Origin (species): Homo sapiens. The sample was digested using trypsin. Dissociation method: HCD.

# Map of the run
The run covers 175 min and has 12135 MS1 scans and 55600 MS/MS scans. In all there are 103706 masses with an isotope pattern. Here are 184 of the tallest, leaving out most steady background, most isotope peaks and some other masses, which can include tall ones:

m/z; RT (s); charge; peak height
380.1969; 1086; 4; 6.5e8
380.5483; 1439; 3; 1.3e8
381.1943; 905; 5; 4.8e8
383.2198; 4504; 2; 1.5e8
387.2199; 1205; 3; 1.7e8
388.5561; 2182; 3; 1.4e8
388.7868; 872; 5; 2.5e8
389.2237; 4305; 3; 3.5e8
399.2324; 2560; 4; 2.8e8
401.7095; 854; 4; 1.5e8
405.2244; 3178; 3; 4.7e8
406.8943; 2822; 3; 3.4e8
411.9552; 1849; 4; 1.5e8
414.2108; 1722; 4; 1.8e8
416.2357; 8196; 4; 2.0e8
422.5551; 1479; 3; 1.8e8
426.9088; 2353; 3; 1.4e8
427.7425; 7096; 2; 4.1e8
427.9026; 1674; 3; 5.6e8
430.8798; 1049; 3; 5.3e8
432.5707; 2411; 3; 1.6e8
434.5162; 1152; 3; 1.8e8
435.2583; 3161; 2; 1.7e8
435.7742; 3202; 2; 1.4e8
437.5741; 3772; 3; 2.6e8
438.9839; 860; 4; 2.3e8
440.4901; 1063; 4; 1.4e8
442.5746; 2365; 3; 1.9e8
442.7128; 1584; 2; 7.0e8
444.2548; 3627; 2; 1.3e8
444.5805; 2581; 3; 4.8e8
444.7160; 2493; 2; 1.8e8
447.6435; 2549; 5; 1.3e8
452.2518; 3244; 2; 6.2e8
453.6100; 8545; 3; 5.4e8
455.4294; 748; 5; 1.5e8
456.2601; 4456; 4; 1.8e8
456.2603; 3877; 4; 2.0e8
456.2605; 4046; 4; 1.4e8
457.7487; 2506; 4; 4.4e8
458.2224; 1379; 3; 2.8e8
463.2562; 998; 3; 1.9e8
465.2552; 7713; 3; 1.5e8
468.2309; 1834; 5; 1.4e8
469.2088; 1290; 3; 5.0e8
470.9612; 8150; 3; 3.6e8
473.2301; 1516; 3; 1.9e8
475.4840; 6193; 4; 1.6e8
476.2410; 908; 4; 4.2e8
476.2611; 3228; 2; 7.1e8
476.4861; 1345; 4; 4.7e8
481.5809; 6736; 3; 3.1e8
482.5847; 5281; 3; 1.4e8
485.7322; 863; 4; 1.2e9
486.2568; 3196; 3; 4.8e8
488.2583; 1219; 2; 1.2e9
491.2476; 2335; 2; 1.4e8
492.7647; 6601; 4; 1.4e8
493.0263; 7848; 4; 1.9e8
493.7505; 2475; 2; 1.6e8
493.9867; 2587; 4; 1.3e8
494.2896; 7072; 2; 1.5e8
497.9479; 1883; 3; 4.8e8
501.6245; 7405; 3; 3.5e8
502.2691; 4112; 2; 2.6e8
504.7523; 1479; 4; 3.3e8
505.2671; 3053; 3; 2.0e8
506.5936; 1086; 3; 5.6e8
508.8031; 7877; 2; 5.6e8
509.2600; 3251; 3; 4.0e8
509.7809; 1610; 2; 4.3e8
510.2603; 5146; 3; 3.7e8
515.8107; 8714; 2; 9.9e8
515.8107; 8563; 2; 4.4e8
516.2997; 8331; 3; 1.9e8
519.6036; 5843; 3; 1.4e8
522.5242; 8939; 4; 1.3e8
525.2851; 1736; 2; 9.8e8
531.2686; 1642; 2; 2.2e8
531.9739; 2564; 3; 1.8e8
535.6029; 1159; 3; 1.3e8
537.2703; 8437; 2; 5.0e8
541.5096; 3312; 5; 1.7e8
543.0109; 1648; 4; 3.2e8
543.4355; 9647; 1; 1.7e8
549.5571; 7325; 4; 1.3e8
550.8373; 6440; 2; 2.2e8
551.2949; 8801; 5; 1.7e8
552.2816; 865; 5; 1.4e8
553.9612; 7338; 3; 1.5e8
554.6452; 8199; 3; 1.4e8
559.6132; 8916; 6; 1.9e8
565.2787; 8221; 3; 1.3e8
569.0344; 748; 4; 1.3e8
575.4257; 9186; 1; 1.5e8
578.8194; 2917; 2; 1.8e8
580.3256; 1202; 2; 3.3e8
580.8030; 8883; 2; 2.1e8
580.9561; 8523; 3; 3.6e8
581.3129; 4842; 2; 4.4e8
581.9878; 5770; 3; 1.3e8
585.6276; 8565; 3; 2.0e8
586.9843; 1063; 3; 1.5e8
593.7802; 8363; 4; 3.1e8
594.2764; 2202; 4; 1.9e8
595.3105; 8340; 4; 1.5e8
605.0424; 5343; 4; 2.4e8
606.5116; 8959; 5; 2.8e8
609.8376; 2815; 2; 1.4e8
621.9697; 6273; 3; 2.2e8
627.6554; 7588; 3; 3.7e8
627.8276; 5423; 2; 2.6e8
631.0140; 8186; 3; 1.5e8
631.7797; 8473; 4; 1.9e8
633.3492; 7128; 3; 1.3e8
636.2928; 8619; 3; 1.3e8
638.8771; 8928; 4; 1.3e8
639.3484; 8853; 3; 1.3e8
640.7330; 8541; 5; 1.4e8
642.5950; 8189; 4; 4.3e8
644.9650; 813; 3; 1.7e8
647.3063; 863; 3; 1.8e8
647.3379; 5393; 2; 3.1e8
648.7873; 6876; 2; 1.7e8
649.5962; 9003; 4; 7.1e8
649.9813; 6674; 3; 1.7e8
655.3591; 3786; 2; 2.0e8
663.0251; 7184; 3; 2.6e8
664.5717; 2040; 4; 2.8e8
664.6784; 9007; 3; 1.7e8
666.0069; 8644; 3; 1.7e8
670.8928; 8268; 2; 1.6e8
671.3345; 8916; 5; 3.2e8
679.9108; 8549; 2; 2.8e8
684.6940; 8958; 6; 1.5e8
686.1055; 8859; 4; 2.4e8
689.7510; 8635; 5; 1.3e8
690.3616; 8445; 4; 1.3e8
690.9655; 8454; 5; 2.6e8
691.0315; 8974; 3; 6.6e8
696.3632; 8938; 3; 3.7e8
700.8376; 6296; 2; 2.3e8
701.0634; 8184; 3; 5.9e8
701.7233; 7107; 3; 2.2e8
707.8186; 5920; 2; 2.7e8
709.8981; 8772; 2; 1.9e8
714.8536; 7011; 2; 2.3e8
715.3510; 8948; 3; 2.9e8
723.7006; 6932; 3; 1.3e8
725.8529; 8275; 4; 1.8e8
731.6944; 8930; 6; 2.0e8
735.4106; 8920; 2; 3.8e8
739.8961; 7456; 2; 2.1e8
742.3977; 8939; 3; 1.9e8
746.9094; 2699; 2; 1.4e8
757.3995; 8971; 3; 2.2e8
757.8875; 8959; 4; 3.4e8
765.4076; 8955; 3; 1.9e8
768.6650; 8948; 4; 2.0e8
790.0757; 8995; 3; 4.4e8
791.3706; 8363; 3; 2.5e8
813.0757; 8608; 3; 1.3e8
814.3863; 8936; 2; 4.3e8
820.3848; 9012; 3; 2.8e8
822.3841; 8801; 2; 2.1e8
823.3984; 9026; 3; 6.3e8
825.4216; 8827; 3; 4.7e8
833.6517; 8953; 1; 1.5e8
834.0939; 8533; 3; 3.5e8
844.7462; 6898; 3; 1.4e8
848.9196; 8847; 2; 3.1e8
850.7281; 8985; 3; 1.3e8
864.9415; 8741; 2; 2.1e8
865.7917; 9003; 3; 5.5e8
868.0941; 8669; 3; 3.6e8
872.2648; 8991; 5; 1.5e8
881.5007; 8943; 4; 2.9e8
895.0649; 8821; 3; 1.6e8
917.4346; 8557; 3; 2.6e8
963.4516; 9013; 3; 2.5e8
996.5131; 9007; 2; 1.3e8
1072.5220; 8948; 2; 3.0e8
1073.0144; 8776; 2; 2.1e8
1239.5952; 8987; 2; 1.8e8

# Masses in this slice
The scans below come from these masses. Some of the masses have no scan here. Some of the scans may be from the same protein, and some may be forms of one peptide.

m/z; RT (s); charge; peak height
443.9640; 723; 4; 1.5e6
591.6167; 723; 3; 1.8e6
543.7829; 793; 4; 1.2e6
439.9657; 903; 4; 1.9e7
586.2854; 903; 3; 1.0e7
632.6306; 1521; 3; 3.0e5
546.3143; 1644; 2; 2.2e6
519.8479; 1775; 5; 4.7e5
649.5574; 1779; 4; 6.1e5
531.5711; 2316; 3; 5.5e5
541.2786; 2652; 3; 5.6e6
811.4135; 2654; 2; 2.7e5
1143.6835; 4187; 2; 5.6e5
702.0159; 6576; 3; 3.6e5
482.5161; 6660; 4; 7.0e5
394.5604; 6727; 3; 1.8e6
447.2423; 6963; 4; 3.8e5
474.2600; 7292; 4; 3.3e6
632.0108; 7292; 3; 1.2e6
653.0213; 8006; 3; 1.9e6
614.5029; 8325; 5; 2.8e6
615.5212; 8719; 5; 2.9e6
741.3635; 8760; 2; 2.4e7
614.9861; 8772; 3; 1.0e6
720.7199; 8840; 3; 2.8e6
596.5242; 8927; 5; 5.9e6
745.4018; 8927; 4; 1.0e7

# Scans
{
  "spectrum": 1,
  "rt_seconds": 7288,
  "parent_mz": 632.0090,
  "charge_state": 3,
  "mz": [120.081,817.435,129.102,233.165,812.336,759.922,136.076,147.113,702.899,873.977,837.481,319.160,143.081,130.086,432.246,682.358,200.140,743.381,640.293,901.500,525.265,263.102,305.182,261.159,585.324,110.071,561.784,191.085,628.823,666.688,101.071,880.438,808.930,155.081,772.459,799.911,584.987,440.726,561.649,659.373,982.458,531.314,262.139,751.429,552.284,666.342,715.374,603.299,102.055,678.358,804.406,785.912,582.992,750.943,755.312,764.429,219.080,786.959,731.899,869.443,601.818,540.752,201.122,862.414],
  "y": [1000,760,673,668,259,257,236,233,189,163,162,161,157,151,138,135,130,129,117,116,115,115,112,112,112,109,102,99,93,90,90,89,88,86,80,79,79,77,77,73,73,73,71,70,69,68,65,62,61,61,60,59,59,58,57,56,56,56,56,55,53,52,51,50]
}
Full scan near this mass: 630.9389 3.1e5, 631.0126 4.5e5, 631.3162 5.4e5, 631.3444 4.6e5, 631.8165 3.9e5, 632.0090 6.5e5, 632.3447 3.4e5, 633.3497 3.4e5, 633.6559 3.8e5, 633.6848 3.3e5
ID: FIDNPRHIEIQVLGDK (very high)
Matched peaks:
101.07  Q immonium
102.06  E immonium
110.07  H immonium
120.08  F immonium
129.10  y1-H2O
130.09  y1-NH3
147.11  y1
233.17  a2
261.16  b2
262.14  y2
319.16  y3
432.25  y4
440.73  b7^2
531.31  y5
561.78  b9^2
582.99  y15^3
659.37  y6
682.36  b11^2
702.90  y12^2
731.90  b12^2
743.38  b6
759.92  y13^2
772.46  y7
808.93  y14-NH3^2
817.44  y14^2
873.98  y15^2
880.44  b7
901.50  y8

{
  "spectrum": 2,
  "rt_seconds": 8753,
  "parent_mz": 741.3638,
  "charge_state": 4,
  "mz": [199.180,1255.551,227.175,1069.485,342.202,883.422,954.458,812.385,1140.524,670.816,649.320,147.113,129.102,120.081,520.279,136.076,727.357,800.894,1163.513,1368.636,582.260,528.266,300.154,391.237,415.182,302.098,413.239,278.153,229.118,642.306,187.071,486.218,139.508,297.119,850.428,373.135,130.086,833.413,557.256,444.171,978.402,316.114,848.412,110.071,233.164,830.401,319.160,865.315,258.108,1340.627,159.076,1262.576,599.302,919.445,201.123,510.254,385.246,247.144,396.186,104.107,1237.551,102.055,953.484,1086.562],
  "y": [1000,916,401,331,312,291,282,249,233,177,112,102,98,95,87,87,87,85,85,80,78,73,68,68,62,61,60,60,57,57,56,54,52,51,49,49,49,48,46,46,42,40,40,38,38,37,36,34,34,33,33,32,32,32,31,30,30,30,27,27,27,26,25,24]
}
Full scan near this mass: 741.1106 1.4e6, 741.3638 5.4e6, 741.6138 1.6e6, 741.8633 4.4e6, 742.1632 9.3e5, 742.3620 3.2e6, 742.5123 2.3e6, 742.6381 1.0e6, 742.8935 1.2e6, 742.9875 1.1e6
ID: EFARC(+57.02)LAAEDVVFIGPDTHAIQAMGDK picked at isotope +1 (high)
Matched peaks:
102.06  a1
110.07  H immonium
120.08  F immonium
129.10  y1-H2O
130.09  y1-NH3
147.11  y1
319.16  y3
396.19  y11^3
582.26  b10^2
642.31  y12^2
670.82  y13^2
727.36  y14^2
800.89  y15^2
830.40  b7-H2O
833.41  y8
848.41  b7
850.43  y16^2
919.45  b8
1163.51  b10
1262.58  b11
1340.63  y13

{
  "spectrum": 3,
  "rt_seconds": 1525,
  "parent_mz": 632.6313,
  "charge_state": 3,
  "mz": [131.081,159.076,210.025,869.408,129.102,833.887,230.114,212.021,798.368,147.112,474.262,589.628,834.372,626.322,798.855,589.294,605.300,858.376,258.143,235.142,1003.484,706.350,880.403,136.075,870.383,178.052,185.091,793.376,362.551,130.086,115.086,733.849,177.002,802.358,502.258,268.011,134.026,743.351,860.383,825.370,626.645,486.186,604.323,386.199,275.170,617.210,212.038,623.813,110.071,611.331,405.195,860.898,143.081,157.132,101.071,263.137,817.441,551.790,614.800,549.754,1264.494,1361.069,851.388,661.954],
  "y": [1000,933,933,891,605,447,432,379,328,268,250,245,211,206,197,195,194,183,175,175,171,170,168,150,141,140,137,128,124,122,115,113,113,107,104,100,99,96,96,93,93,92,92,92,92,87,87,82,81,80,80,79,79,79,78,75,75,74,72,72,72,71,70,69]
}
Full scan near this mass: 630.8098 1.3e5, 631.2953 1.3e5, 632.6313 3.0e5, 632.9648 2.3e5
ID: SAAAEERSVN(+0.98)SSTMAQQK (high)
Matched peaks:
101.07  Q immonium
115.09  int AA-CO
129.10  y1-H2O
130.09  y1-NH3
131.08  a2
143.08  int AA
147.11  y1
159.08  b2
230.11  b3
258.14  y2-NH3
275.17  y2
386.20  y3-NH3
474.26  y4
605.30  y5
706.35  y6
733.85  y13^2
793.38  y7
798.37  y14^2
802.36  b8
825.37  y15-NH3^2
833.89  y15^2
860.90  y16-NH3^2
869.41  y16^2
880.40  y8

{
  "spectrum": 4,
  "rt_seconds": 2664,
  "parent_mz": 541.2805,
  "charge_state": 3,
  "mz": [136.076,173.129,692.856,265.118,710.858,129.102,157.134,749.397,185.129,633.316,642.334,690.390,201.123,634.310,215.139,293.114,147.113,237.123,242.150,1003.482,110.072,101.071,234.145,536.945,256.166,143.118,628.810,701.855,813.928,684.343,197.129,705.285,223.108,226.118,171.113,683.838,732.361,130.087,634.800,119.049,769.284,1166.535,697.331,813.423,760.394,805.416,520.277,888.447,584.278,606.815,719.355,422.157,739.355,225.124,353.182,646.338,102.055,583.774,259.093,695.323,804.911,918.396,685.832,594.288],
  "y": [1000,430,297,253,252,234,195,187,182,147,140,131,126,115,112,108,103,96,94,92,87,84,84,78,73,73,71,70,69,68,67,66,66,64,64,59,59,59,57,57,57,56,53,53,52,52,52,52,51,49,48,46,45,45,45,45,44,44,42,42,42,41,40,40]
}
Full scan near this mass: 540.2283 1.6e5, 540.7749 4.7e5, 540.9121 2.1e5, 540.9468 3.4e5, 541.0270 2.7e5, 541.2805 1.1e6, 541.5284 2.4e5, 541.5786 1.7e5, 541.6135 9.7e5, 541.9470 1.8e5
ID: LAAVTYN(+0.98)GVDNNKNK (high)
Matched peaks:
129.10  y1-H2O
130.09  y1-NH3
136.08  Y immonium
147.11  y1
157.13  a2
185.13  b2
242.15  int AAV
256.17  b3
583.77  y10^2
584.28  y10^2 13C
634.31  y11^2
683.84  y12^2
684.34  y12^2 13C
719.36  y13^2
732.36  y6
813.42  y7-H2O
888.45  y8
1003.48  y9
1166.54  y10

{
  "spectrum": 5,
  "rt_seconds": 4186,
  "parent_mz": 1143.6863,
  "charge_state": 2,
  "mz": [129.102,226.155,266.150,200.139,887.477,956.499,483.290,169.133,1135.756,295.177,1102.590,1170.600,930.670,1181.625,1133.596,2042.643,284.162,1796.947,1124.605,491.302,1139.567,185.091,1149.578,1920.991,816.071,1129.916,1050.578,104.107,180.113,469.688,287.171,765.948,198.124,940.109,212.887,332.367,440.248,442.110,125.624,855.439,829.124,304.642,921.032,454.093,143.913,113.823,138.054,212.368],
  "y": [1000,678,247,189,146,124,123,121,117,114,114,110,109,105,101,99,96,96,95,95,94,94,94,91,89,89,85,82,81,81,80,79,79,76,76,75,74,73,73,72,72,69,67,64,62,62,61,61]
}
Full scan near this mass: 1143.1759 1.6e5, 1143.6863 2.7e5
ID: KPLPPPPPAPPRPVLLATTGAAK (low)
Matched peaks:
129.10  y1-H2O
200.14  y2-H2O
226.16  b2

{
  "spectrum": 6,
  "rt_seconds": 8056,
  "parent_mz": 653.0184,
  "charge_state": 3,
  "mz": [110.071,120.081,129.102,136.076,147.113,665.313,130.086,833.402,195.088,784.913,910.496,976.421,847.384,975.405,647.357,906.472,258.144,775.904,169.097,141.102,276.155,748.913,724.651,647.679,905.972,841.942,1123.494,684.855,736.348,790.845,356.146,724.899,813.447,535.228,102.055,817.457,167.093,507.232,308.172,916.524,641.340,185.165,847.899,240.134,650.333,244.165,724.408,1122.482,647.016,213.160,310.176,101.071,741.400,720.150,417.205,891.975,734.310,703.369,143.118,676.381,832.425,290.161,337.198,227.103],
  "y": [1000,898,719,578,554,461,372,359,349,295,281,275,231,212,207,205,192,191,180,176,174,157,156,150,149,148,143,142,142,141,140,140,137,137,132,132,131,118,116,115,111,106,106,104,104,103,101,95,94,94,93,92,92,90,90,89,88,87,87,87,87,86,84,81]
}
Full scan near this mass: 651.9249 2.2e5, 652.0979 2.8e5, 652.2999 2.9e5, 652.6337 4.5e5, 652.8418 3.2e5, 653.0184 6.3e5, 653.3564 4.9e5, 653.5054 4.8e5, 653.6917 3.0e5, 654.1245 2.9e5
ID: HGLINAGYRAIDSLSIEK (very high)
Matched peaks:
102.06  E immonium
110.07  H immonium
129.10  y1-H2O
130.09  y1-NH3
136.08  Y immonium
147.11  y1
167.09  a2
195.09  b2
258.14  y2-H2O
276.16  y2
290.16  b3-H2O
308.17  b3
641.34  b12^2
647.02  parent-H2O^3
647.36  parent-H2O^3 13C
676.38  y6
684.86  b13^2
703.37  y13-NH3^2
741.40  b14^2
775.90  b15-H2O^2
784.91  b15^2
905.97  b17^2
906.47  b17^2 13C
910.50  y17^2

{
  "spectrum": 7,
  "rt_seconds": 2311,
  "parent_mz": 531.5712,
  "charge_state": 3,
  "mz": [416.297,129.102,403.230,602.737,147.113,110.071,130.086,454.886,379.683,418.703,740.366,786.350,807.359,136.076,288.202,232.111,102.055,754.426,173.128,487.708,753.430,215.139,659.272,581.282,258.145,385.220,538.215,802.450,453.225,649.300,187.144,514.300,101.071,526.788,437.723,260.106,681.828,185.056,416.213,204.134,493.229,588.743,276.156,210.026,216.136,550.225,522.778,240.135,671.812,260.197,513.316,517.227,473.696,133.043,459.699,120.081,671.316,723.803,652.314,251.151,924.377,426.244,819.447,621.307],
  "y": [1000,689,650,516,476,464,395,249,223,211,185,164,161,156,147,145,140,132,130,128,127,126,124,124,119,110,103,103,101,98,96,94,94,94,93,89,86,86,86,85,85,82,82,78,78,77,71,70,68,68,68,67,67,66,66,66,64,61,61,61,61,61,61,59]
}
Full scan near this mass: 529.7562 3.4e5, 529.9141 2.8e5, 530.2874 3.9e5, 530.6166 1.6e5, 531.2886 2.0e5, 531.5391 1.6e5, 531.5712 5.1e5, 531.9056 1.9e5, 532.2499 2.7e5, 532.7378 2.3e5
ID: DDYRVHC(+57.02)EELEK (very high)
Matched peaks:
102.06  E immonium
110.07  H immonium
129.10  y1-H2O
130.09  y1-NH3
133.04  C(cam) immonium
136.08  Y immonium
147.11  y1
258.15  y2-H2O
276.16  y2
454.89  y10^3
473.70  b7^2
493.23  y11^3
538.22  b8^2
550.23  b4
602.74  b9^2
649.30  b5
659.27  b10^2
681.83  y10^2
723.80  b11^2
786.35  b6
807.36  y6

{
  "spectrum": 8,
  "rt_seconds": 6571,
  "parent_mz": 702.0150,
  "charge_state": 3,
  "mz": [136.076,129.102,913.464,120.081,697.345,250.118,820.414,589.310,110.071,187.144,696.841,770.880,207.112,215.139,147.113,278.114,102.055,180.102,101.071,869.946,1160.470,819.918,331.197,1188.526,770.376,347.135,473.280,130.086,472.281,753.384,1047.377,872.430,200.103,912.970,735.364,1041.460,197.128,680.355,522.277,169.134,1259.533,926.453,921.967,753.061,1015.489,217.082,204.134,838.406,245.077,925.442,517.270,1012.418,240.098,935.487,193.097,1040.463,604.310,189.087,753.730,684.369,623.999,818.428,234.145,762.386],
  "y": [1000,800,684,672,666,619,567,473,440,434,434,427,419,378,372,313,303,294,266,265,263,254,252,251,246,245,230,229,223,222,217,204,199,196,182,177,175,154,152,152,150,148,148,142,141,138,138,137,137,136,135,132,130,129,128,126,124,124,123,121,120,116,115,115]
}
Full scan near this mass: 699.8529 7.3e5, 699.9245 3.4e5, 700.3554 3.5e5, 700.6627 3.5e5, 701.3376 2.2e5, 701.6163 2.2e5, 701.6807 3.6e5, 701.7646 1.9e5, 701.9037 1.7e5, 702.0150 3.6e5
ID: NYSVVFPHDEPLAGRNMR picked at isotope +2 (high)
Matched peaks:
102.06  E immonium
110.07  H immonium
120.08  F immonium
136.08  Y immonium
250.12  a2
278.11  b2
347.14  b3-H2O
522.28  y9^2
696.84  y12^2
697.35  y12^2 13C
735.36  b13^2
770.38  y13^2
770.88  y13^2 13C
819.92  y14^2
820.41  y14^2 13C
912.97  y16^2
913.46  y16^2 13C
926.45  b8-H2O
1041.46  b9-H2O
1188.53  b10

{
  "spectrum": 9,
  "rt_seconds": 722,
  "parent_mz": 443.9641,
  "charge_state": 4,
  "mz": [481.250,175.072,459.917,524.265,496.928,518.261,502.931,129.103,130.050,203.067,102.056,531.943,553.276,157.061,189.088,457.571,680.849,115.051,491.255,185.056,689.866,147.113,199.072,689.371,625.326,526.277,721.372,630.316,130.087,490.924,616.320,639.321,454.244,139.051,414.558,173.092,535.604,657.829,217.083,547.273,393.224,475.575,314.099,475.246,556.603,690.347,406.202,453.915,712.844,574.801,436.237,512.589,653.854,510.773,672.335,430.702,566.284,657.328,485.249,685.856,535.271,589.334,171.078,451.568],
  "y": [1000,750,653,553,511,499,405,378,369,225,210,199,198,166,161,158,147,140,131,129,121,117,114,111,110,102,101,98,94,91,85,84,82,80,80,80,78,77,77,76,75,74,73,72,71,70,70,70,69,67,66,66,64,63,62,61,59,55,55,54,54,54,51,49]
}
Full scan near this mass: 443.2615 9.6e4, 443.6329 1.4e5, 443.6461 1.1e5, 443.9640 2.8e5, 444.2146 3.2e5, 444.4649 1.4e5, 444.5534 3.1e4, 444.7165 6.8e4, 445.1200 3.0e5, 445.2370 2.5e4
ID: DSEAELQRRHEQM(+15.99)K (high)
Matched peaks:
102.06  E immonium
129.10  y1-H2O
130.09  y1-NH3
147.11  y1
175.07  a2
185.06  b2-H2O
203.07  b2
314.10  b3-H2O
414.56  y9^3
457.57  y10^3
481.25  y11^3
524.27  y12^3
553.28  y13^3
653.85  y10-CH4SO^2
685.86  y10^2
689.37  y11-CH4SO^2
721.37  y11^2

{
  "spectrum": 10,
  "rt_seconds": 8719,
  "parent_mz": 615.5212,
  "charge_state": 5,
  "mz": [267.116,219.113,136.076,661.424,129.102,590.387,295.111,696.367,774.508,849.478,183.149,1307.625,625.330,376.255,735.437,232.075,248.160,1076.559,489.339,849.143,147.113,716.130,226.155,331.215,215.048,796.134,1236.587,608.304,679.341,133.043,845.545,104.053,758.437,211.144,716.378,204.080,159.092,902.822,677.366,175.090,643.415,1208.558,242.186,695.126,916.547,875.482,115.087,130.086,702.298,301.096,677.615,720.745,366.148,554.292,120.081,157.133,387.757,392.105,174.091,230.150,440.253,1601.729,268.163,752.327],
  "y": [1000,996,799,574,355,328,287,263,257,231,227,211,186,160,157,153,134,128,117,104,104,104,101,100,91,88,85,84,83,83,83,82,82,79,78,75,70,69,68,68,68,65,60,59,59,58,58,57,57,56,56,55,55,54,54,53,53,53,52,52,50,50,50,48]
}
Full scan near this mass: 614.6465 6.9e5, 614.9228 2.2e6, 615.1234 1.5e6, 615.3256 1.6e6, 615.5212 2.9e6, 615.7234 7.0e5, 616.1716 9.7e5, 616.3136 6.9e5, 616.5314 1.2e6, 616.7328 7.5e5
ID: no reliable match

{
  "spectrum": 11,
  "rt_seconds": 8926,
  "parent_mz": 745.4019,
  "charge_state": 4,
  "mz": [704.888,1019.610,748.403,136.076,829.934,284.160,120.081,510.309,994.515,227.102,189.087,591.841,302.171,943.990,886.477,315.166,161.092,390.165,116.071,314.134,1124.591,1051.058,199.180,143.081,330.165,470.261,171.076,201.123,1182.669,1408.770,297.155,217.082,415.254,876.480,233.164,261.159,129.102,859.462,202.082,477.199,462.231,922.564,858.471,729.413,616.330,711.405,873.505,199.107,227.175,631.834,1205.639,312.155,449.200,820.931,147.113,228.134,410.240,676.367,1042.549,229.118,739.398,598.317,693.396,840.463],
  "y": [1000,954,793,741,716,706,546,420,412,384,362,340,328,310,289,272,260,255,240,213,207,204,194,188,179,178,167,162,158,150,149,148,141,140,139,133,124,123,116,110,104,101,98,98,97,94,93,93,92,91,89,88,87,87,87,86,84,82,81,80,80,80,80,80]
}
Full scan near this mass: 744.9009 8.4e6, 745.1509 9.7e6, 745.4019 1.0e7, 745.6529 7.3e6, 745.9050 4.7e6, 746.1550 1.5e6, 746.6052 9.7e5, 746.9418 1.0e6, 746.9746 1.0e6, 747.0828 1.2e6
ID: STLINSLFLTDLYSPEYPGPSHRIKK picked at isotope +2 (very high)
Matched peaks:
120.08  F immonium
129.10  y1-H2O
136.08  Y immonium
147.11  y1
161.09  a2
171.08  b2-H2O
189.09  b2
199.11  int PE-CO
199.18  int LI-CO
201.12  int SL
202.08  int NS
217.08  int TD
227.10  int PE
227.18  int LI
228.13  int IN
229.12  int DL
233.16  int LF-CO
261.16  int LF
284.16  b3-H2O
297.16  int INS-H2O
302.17  b3
312.16  int LTD-H2O
314.13  int SPE
315.17  int INS
330.17  int LTD
390.17  int PEY
415.25  b4
462.23  int NSLF
470.26  y12^3
477.20  int YSPE
510.31  y9^2
591.84  y10^2
598.32  b6-H2O
616.33  b6
704.89  y12^2
711.41  b7-H2O
729.41  b7
739.40  y13-H2O^2
748.40  y13^2
820.93  y14-H2O^2
829.93  y14^2
858.47  b8-H2O
859.46  b8-NH3
876.48  b8
886.48  y15^2
922.56  y8
943.99  y16^2
994.52  y17^2
1019.61  y9
1042.55  y18-NH3^2
1051.06  y18^2
1124.59  y19^2
1182.67  y10
1205.64  b11
1408.77  y12

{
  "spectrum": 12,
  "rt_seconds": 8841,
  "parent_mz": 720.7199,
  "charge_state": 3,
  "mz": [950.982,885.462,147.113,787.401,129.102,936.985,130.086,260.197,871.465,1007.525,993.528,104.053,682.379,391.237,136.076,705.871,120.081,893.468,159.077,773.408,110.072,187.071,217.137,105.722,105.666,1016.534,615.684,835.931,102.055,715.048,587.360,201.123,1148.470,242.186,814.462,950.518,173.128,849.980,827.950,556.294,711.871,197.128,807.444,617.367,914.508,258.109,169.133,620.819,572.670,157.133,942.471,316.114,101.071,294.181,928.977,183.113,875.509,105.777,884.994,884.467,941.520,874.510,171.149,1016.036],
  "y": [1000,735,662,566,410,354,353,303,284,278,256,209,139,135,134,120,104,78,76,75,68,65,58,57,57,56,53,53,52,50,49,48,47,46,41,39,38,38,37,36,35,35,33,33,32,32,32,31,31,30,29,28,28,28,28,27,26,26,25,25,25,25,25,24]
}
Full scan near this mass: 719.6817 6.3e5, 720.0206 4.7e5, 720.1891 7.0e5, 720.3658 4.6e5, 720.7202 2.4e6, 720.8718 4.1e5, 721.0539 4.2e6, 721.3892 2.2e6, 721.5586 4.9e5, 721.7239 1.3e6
ID: DAEEAVRIAREIGYPVMIK (very high)
Matched peaks:
102.06  E immonium
104.05  M immonium
129.10  y1-H2O
130.09  y1-NH3
136.08  Y immonium
147.11  y1
159.08  a2
169.13  int PV-CO
187.07  b2
197.13  int PV
242.19  y2-H2O
260.20  y2
294.18  y5^2
316.11  b3
391.24  y3
556.29  b10^2
587.36  y5
615.68  y16^3
620.82  b11^2
682.38  y18^3
705.87  b13^2
715.05  parent-NH3^3
787.40  b14^2
807.44  y7
835.93  b15^2
885.46  b16^2
914.51  y16-NH3^2
942.47  b17-NH3^2
950.98  b17^2
1007.53  b18^2

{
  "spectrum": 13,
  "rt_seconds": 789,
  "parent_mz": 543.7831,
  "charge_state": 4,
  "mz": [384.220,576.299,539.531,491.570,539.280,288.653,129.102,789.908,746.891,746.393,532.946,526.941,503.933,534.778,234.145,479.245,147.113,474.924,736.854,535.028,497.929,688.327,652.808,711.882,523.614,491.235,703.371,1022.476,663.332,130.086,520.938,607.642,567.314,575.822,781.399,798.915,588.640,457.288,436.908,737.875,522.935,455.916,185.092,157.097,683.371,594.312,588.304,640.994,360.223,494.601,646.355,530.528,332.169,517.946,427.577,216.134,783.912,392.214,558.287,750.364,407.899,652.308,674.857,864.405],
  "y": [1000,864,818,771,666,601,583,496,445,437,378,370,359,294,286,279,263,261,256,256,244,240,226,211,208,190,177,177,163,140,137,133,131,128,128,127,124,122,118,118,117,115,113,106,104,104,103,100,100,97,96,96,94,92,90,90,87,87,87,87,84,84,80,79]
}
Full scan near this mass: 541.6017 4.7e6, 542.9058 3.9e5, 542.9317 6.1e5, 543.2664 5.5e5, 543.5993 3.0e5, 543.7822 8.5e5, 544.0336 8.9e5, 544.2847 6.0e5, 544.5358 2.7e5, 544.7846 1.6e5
ID: LRRVQRPEDASGGSSPSGTSK (very high)
Matched peaks:
129.10  y1-H2O
130.09  y1-NH3
147.11  y1
157.10  int SP-CO
185.09  int SP
216.13  y2-H2O
234.15  y2
288.65  y6^2
332.17  y7^2
384.22  b9^3
392.21  y4
407.90  b10^3
436.91  b11^3
455.92  b12^3
474.92  b13^3
479.25  y5
503.93  b14^3
532.95  b15^3
539.28  parent-H2O^4
539.53  parent-NH3^4
558.29  y6-H2O
567.31  b9-NH3^2
575.82  b9^2
576.30  y6
594.31  b17^3
663.33  y7
674.86  b12-NH3^2
683.37  b12^2
703.37  b13-NH3^2
711.88  b13^2
746.39  b14-H2O^2
746.89  b14-NH3^2
750.36  y8
789.91  b15-H2O^2
798.92  b15^2
864.41  y10
1022.48  y12

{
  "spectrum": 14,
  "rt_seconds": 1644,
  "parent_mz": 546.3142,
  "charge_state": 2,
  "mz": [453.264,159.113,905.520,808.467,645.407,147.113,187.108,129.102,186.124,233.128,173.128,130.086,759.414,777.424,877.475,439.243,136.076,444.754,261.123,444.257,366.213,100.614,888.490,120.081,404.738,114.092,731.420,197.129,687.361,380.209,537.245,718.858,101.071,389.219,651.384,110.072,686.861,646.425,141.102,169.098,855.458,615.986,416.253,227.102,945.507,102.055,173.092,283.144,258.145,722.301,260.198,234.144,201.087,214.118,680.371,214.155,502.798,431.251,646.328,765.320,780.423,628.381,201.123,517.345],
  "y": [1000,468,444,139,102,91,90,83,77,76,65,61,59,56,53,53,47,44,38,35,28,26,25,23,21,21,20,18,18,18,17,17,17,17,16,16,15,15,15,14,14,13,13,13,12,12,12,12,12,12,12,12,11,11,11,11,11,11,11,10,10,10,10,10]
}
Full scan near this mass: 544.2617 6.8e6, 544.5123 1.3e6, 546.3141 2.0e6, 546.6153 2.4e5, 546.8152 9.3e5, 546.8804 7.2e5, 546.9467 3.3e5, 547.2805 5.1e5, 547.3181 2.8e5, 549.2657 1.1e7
ID: SVPYQRTLK (very high)
Matched peaks:
101.07  Q immonium
129.10  y1-H2O
130.09  y1-NH3
136.08  Y immonium
147.11  y1
159.11  a2
169.10  b2-H2O
187.11  b2
197.13  int VP
233.13  int PY-CO
260.20  y2
261.12  int PY
404.74  y6^2
444.26  y7-H2O^2
444.75  y7-NH3^2
453.26  y7^2
502.80  y8^2
517.35  y4
628.38  y5-NH3
645.41  y5
646.33  int PYQRT
759.41  int PYQRTL
808.47  y6
888.49  y7-NH3
905.52  y7
945.51  b8

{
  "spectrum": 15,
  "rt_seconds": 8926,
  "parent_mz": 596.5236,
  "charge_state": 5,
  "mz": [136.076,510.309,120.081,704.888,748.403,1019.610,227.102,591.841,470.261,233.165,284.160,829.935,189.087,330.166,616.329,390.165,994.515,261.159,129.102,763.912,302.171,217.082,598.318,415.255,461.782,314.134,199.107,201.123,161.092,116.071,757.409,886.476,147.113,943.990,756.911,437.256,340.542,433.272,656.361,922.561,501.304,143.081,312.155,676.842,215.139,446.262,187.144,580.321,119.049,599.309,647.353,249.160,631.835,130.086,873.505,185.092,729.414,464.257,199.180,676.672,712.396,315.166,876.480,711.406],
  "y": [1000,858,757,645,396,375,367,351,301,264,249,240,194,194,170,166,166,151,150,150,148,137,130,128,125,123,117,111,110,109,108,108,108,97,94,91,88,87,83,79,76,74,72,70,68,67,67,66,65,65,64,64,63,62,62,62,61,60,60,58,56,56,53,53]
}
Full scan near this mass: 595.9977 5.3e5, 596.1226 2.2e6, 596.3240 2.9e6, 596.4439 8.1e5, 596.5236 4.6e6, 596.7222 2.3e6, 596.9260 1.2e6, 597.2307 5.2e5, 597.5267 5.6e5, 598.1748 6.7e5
ID: STLINSLFLTDLYSPEYPGPSHRIKK picked at isotope +2 (very high)
Matched peaks:
120.08  F immonium
129.10  y1-H2O
130.09  y1-NH3
136.08  Y immonium
147.11  y1
161.09  a2
185.09  int SP
187.14  int TL-CO
189.09  b2
199.11  int PE-CO
201.12  int SL
215.14  int TL
217.08  int TD
227.10  int PE
233.17  int LF-CO
261.16  int LF
284.16  b3-H2O
302.17  b3
312.16  int LTD-H2O
314.13  int SPE
315.17  int INS
330.17  int LTD
340.54  y9^3
390.17  int PEY
415.26  b4
433.27  y7^2
461.78  y8^2
470.26  y12^3
501.30  y9-H2O^2
510.31  y9^2
591.84  y10^2
598.32  b6-H2O
599.31  b6-NH3
616.33  b6
647.35  y11-H2O^2
656.36  y11^2
704.89  y12^2
711.41  b7-H2O
729.41  b7
748.40  y13^2
829.94  y14^2
876.48  b8
886.48  y15^2
922.56  y8
943.99  y16^2
994.52  y17^2
1019.61  y9

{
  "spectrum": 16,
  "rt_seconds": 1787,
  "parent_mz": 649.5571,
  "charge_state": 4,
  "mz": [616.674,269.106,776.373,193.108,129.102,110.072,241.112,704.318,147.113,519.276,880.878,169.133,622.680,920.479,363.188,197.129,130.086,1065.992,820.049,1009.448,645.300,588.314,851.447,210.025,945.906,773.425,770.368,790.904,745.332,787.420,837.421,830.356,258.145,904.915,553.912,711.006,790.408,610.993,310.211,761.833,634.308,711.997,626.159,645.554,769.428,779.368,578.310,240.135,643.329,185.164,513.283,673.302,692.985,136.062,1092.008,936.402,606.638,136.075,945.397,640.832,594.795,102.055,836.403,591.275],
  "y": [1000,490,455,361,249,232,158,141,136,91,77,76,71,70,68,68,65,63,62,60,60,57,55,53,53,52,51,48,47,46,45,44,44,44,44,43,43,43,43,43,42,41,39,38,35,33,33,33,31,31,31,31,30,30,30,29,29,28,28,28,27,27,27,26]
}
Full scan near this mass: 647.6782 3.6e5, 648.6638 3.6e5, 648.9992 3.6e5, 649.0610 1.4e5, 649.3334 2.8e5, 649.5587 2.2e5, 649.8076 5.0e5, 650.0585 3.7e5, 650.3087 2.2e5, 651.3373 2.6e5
ID: HMPVLKETHDERDSTGQDGVSEK (very high)
Matched peaks:
102.06  E immonium
110.07  H immonium
129.10  y1-H2O
130.09  y1-NH3
147.11  y1
169.13  int PV-CO
197.13  int PV
241.11  a2
258.15  y2-H2O
269.11  b2
310.21  int PVL
363.19  y3
519.28  y5
553.91  y15^3
578.31  b5
594.80  b10^2
634.31  y6
645.30  parent-NH3^4
645.55  parent-NH3^4 13C
673.30  y18^3
692.99  b18^3
704.32  y13^2
711.01  y19^3
712.00  b19^3
745.33  y7-NH3
761.83  y14^2
776.37  y21^3
820.05  y22^3
830.36  y15^2
880.88  y16^2
936.40  y17-H2O^2
945.40  y17^2
945.91  y17^2 13C
1009.45  y18^2
1065.99  y19^2

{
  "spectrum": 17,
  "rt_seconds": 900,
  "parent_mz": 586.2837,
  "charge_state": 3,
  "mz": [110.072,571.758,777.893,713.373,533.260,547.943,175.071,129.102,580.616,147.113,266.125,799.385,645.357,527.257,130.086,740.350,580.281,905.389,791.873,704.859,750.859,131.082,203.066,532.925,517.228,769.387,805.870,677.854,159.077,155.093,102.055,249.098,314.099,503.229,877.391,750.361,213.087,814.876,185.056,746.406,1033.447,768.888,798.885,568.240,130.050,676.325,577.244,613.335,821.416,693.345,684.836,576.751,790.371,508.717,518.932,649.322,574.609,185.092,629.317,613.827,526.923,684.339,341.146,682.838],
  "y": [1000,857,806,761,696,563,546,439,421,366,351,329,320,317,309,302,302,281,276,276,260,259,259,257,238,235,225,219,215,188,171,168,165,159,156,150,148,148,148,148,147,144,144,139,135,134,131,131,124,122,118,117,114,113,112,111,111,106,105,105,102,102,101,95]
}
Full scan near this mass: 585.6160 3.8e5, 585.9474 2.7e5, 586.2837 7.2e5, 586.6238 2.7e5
Relative to scan 9, this peptide measures about 16.00 Da lighter. Shared peaks include that scan's b2 and y1. Shifted by that mass, divided by the ion's charge: that scan's y10^2 to 677.85, y11^2 to 713.37, y12^3 to 518.93, y13^3 to 547.94.
ID: DSEAELQRRHEQMK (very high)
Matched peaks:
102.06  E immonium
110.07  H immonium
129.10  y1-H2O
130.09  y1-NH3
147.11  y1
175.07  a2
185.06  b2-H2O
203.07  b2
314.10  b3-H2O
518.93  y12^3
547.94  y13^3
580.28  parent-H2O^3
580.62  parent-H2O^3 13C
613.34  y9^2
676.33  b11^2
677.85  y10^2
704.86  y11-NH3^2
713.37  y11^2
740.35  b12^2
768.89  y12-H2O^2
769.39  y12-NH3^2
777.89  y12^2
805.87  b13^2
821.42  y13^2

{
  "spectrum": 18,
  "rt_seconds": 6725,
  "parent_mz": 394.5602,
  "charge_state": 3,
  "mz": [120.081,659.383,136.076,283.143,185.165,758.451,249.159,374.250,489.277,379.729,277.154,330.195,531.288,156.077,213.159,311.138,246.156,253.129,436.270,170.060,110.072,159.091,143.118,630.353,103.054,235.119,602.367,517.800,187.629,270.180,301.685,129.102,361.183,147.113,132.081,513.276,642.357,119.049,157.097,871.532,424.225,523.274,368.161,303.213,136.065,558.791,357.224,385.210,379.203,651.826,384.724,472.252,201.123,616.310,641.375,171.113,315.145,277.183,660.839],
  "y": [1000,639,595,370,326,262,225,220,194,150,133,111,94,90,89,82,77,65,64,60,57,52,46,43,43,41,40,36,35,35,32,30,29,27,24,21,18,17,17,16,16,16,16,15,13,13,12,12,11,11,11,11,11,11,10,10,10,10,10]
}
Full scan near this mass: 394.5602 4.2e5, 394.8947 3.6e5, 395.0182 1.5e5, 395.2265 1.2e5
ID: FYLVGLDARK (very high)
Matched peaks:
120.08  F immonium
129.10  y1-H2O
136.08  Y immonium
143.12  int GL-CO
147.11  y1
157.10  int VG
171.11  int GL
185.17  int LV-CO
187.63  y3^2
213.16  int LV
249.16  int YL-CO
270.18  int LVG
277.15  int YL
283.14  a2
301.69  y5^2
303.21  y2
311.14  b2
330.20  y6^2
357.22  y3-NH3
374.25  y3
379.73  y7^2
385.21  int VGLD
424.23  b3
436.27  y8^2
472.25  y4-NH3
489.28  y4
517.80  y9^2
602.37  y5
641.38  y6-H2O
642.36  y6-NH3
659.38  y6
758.45  y7
871.53  y8

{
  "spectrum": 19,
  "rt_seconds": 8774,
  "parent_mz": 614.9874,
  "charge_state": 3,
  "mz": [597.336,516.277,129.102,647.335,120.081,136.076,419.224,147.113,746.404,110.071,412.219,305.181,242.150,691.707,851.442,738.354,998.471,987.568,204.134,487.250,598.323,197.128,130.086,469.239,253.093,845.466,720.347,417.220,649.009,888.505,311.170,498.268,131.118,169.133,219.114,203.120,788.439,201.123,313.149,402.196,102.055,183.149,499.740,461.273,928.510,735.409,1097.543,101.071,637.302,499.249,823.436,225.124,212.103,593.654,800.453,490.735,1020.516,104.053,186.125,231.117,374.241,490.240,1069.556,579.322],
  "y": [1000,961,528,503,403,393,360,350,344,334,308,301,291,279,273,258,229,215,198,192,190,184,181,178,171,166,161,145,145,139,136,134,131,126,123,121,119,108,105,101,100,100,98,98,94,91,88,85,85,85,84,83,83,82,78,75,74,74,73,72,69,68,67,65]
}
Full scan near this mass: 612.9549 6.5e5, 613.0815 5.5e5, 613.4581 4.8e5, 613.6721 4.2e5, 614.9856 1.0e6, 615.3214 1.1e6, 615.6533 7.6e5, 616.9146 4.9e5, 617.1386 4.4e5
ID: RGFEFTLM(+15.99)VVGESGLGK (very high)
Matched peaks:
102.06  E immonium
104.05  M immonium
120.08  F immonium
129.10  y1-H2O
130.09  y1-NH3
147.11  y1
186.13  y2-H2O
204.13  y2
374.24  y4
417.22  b7-H2O^2
461.27  y5
490.24  b4
490.74  b8-H2O^2
499.74  b8^2
593.65  parent-CH4SO^3
637.30  b5
647.34  y7
720.35  b6-H2O
738.35  b6
746.40  y8
845.47  y9
851.44  b7
928.51  y10-CH4SO
998.47  b8
1069.56  a9
1097.54  b9

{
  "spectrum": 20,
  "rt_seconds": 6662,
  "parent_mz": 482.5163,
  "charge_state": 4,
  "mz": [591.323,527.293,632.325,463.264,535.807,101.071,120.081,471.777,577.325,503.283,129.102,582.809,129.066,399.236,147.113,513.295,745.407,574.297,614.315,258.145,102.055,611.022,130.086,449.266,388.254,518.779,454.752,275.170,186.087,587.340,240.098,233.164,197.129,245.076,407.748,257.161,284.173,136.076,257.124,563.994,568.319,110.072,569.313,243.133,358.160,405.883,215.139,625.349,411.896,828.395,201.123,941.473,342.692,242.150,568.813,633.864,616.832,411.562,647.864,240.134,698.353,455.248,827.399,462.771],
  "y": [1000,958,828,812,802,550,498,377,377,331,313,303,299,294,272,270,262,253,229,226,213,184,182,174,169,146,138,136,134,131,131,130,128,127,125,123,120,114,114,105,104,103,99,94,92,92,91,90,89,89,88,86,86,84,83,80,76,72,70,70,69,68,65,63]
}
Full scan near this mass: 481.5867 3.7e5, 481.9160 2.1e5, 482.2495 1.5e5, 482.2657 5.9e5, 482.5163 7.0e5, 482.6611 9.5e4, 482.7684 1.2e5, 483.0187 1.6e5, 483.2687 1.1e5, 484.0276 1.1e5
ID: ERIRELQQQIEDLQK picked at isotope +1 (very high)
Matched peaks:
101.07  Q immonium
102.06  a1
129.10  y1-H2O
130.09  y1-NH3
147.11  y1
215.14  int EL-CO
242.15  int LQ
243.13  int EL
245.08  int ED
257.12  int QQ
257.16  y2-H2O
258.15  y2-NH3
275.17  y2
342.69  b5^2
358.16  int IED
388.25  y3
399.24  b3
454.75  b7-NH3^2
463.26  b7^2
503.28  y4
518.78  b8-NH3^2
527.29  b8^2
582.81  b9-NH3^2
591.32  b9^2
614.32  y5-H2O
632.33  y5
647.86  b10^2
745.41  y6

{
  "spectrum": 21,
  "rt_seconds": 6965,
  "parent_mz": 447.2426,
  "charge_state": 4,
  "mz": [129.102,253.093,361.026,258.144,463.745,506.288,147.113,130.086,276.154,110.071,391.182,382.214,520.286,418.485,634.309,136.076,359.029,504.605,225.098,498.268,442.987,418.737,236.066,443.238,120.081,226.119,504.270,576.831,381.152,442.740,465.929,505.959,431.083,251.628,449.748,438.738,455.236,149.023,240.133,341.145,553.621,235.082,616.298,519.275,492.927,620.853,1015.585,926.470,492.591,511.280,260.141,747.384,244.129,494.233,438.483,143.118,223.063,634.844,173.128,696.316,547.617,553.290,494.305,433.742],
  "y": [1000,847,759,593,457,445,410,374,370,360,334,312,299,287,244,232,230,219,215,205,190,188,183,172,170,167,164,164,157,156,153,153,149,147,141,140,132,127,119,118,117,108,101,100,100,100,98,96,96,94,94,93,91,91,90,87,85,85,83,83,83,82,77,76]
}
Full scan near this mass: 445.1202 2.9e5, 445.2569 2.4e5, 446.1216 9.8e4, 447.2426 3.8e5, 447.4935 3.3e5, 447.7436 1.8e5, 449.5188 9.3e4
ID: DHQLLRYLLDKDEK (very high)
Matched peaks:
110.07  H immonium
129.10  y1-H2O
130.09  y1-NH3
136.08  Y immonium
147.11  y1
225.10  a2
235.08  b2-H2O
244.13  int DK
251.63  y4-NH3^2
253.09  b2
258.14  y2-H2O
260.14  y4^2
276.15  y2
381.15  b3
382.21  b6^2
391.18  y3
418.49  y13^4
418.74  y13^4 13C
442.74  parent-H2O^4
442.99  parent-NH3^4
443.24  parent-NH3^4 13C
455.24  b7-NH3^2
463.75  b7^2
465.93  b11^3
494.23  b4
504.27  b12^3
504.61  b12^3 13C
511.28  b8-H2O^2
519.28  y4
520.29  b8^2
576.83  b9^2
616.30  y5-H2O
634.31  y5
747.38  y6

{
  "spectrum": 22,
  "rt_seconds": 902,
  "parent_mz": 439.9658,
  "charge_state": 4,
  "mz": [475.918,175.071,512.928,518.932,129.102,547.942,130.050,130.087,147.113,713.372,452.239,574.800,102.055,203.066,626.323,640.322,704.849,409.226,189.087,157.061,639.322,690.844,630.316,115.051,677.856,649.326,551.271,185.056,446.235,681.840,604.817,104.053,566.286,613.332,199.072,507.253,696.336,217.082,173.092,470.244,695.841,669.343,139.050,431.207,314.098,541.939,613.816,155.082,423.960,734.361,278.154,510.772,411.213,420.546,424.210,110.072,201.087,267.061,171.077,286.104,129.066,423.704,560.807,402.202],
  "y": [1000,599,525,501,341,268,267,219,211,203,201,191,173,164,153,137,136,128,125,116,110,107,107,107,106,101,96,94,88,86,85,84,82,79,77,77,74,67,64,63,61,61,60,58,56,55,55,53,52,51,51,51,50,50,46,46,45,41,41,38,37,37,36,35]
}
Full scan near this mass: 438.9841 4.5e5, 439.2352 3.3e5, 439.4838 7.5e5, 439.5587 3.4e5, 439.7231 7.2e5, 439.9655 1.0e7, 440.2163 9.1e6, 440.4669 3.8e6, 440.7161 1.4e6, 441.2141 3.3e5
Same neutral mass as scan 17, in a different charge state and at about the same time. The peaks in common include scan 17's b2, y1, y9^2, y10^2, y11^2, y12^3 and y13^3.
ID: DSEAELQRRHEQMK (very high)
Matched peaks:
102.06  E immonium
104.05  M immonium
110.07  H immonium
129.10  y1-H2O
130.09  y1-NH3
147.11  y1
173.09  int EA-CO
175.07  a2
185.06  b2-H2O
189.09  int SE-CO
199.07  int SE-H2O
201.09  int EA
203.07  b2
217.08  int SE
278.15  y2
314.10  b3-H2O
409.23  y9^3
452.24  y10^3
475.92  y11^3
518.93  y12^3
547.94  y13^3
551.27  int RHEQ
604.82  y9-NH3^2
613.33  y9^2
669.34  y10-NH3^2
677.86  y10^2
713.37  y11^2

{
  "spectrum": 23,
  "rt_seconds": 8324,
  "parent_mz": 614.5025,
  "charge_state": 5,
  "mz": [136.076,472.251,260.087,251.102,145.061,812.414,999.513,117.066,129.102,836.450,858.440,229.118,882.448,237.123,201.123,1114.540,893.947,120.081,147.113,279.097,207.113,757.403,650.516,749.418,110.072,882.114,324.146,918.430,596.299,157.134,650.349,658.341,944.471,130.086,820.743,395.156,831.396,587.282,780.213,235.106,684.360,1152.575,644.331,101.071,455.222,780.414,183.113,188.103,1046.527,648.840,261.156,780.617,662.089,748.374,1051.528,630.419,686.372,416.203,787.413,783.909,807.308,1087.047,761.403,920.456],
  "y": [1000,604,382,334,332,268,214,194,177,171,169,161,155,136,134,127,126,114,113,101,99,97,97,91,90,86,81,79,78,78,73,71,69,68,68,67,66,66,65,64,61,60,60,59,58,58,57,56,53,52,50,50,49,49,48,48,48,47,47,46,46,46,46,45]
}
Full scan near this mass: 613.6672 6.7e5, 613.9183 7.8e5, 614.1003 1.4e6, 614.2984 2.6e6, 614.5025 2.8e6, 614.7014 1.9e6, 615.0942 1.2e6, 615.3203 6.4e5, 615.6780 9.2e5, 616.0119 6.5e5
ID: SGDYALERMGVTYGAQAHLKSPFDPNNK picked at isotope +2 (very high)
Matched peaks:
101.07  Q immonium
110.07  H immonium
117.07  a2
120.08  F immonium
129.10  y1-H2O
130.09  y1-NH3
136.08  Y immonium
145.06  b2
147.11  y1
183.11  int VT-H2O
188.10  y3^2
201.12  int VT
207.11  int YA-CO
235.11  int YA
251.10  int DY-CO
260.09  b3
261.16  y2
279.10  int DY
416.20  y7^2
455.22  y4-NH3
472.25  y4
587.28  y5
596.30  y16^3
648.84  y11^2
684.36  y12^2
783.91  y14^2
812.41  y15^2
820.74  y22^3
831.40  y7
858.44  y23^3
882.11  y24^3
882.45  y24^3 13C
893.95  y16^2
918.43  y8
944.47  y17^2
1046.53  y9

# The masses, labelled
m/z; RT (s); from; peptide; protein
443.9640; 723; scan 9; DSEAELQRRHEQM(+15.99)K; SEPTIN7
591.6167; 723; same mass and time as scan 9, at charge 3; DSEAELQRRHEQM(+15.99)K; SEPTIN7
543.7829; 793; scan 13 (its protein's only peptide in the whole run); LRRVQRPEDASGGSSPSGTSK; EVL (rests on one peptide)
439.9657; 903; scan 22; DSEAELQRRHEQMK; SEPTIN7
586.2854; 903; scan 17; DSEAELQRRHEQMK; SEPTIN7
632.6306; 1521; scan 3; SAAAEERSVN(+0.98)SSTMAQQK; a variant or close relative of SEPTIN7
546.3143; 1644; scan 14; SVPYQRTLK; SARDH
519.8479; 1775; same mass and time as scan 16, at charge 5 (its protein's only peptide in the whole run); HMPVLKETHDERDSTGQDGVSEK; CHN1 (rests on one peptide)
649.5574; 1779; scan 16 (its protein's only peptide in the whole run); HMPVLKETHDERDSTGQDGVSEK; CHN1 (rests on one peptide)
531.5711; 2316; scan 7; DDYRVHC(+57.02)EELEK; HOOK1
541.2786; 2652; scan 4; LAAVTYN(+0.98)GVDNNKNK; SEPTIN7
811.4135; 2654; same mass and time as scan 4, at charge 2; LAAVTYN(+0.98)GVDNNKNK; SEPTIN7
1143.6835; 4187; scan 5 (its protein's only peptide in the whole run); KPLPPPPPAPPRPVLLATTGAAK (only a guess); C3orf20, if the peptide is right (rests on one peptide)
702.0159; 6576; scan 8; NYSVVFPHDEPLAGRNMR picked at isotope +2; SARDH
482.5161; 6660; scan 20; ERIRELQQQIEDLQK picked at isotope +1; HOOK1
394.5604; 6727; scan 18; FYLVGLDARK; SARDH
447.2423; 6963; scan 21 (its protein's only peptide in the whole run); DHQLLRYLLDKDEK; NCOA1 (rests on one peptide)
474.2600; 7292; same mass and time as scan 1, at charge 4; FIDNPRHIEIQVLGDK; PCCA
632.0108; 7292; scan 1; FIDNPRHIEIQVLGDK; PCCA
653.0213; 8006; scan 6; HGLINAGYRAIDSLSIEK; SARDH
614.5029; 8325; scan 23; SGDYALERMGVTYGAQAHLKSPFDPNNK picked at isotope +2; SARDH
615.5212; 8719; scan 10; unknown; -
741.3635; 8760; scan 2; EFARC(+57.02)LAAEDVVFIGPDTHAIQAMGDK picked at isotope +1; PCCA
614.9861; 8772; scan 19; RGFEFTLM(+15.99)VVGESGLGK; SEPTIN7
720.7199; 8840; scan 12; DAEEAVRIAREIGYPVMIK; PCCA
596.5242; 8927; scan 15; STLINSLFLTDLYSPEYPGPSHRIKK picked at isotope +2; SEPTIN7
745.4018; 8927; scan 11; STLINSLFLTDLYSPEYPGPSHRIKK picked at isotope +2; SEPTIN7

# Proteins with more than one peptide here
- Scans 1, 2 and 12: 3 peptides of Propionyl-CoA carboxylase alpha chain, mitochondrial (PCCA, P05165). These scans cover residues 151-177, 201-219 and 263-278 of its 728 residues.
- Scans 3, 4, 9, 11, 15, 17, 19 and 22: 5 peptides of Septin-7 (SEPTIN7, Q16181) or of its close relatives.
- Scans 6, 8, 14, 18 and 23: 5 peptides of Sarcosine dehydrogenase, mitochondrial (SARDH, Q9UL12). These scans cover residues 39-47, 467-484, 579-588, 758-775 and 885-912 of its 918 residues.
- Scans 7 and 20: 2 peptides of Protein Hook homolog 1 (HOOK1, Q9UJC3). These scans cover residues 269-280 and 515-529 of its 728 residues.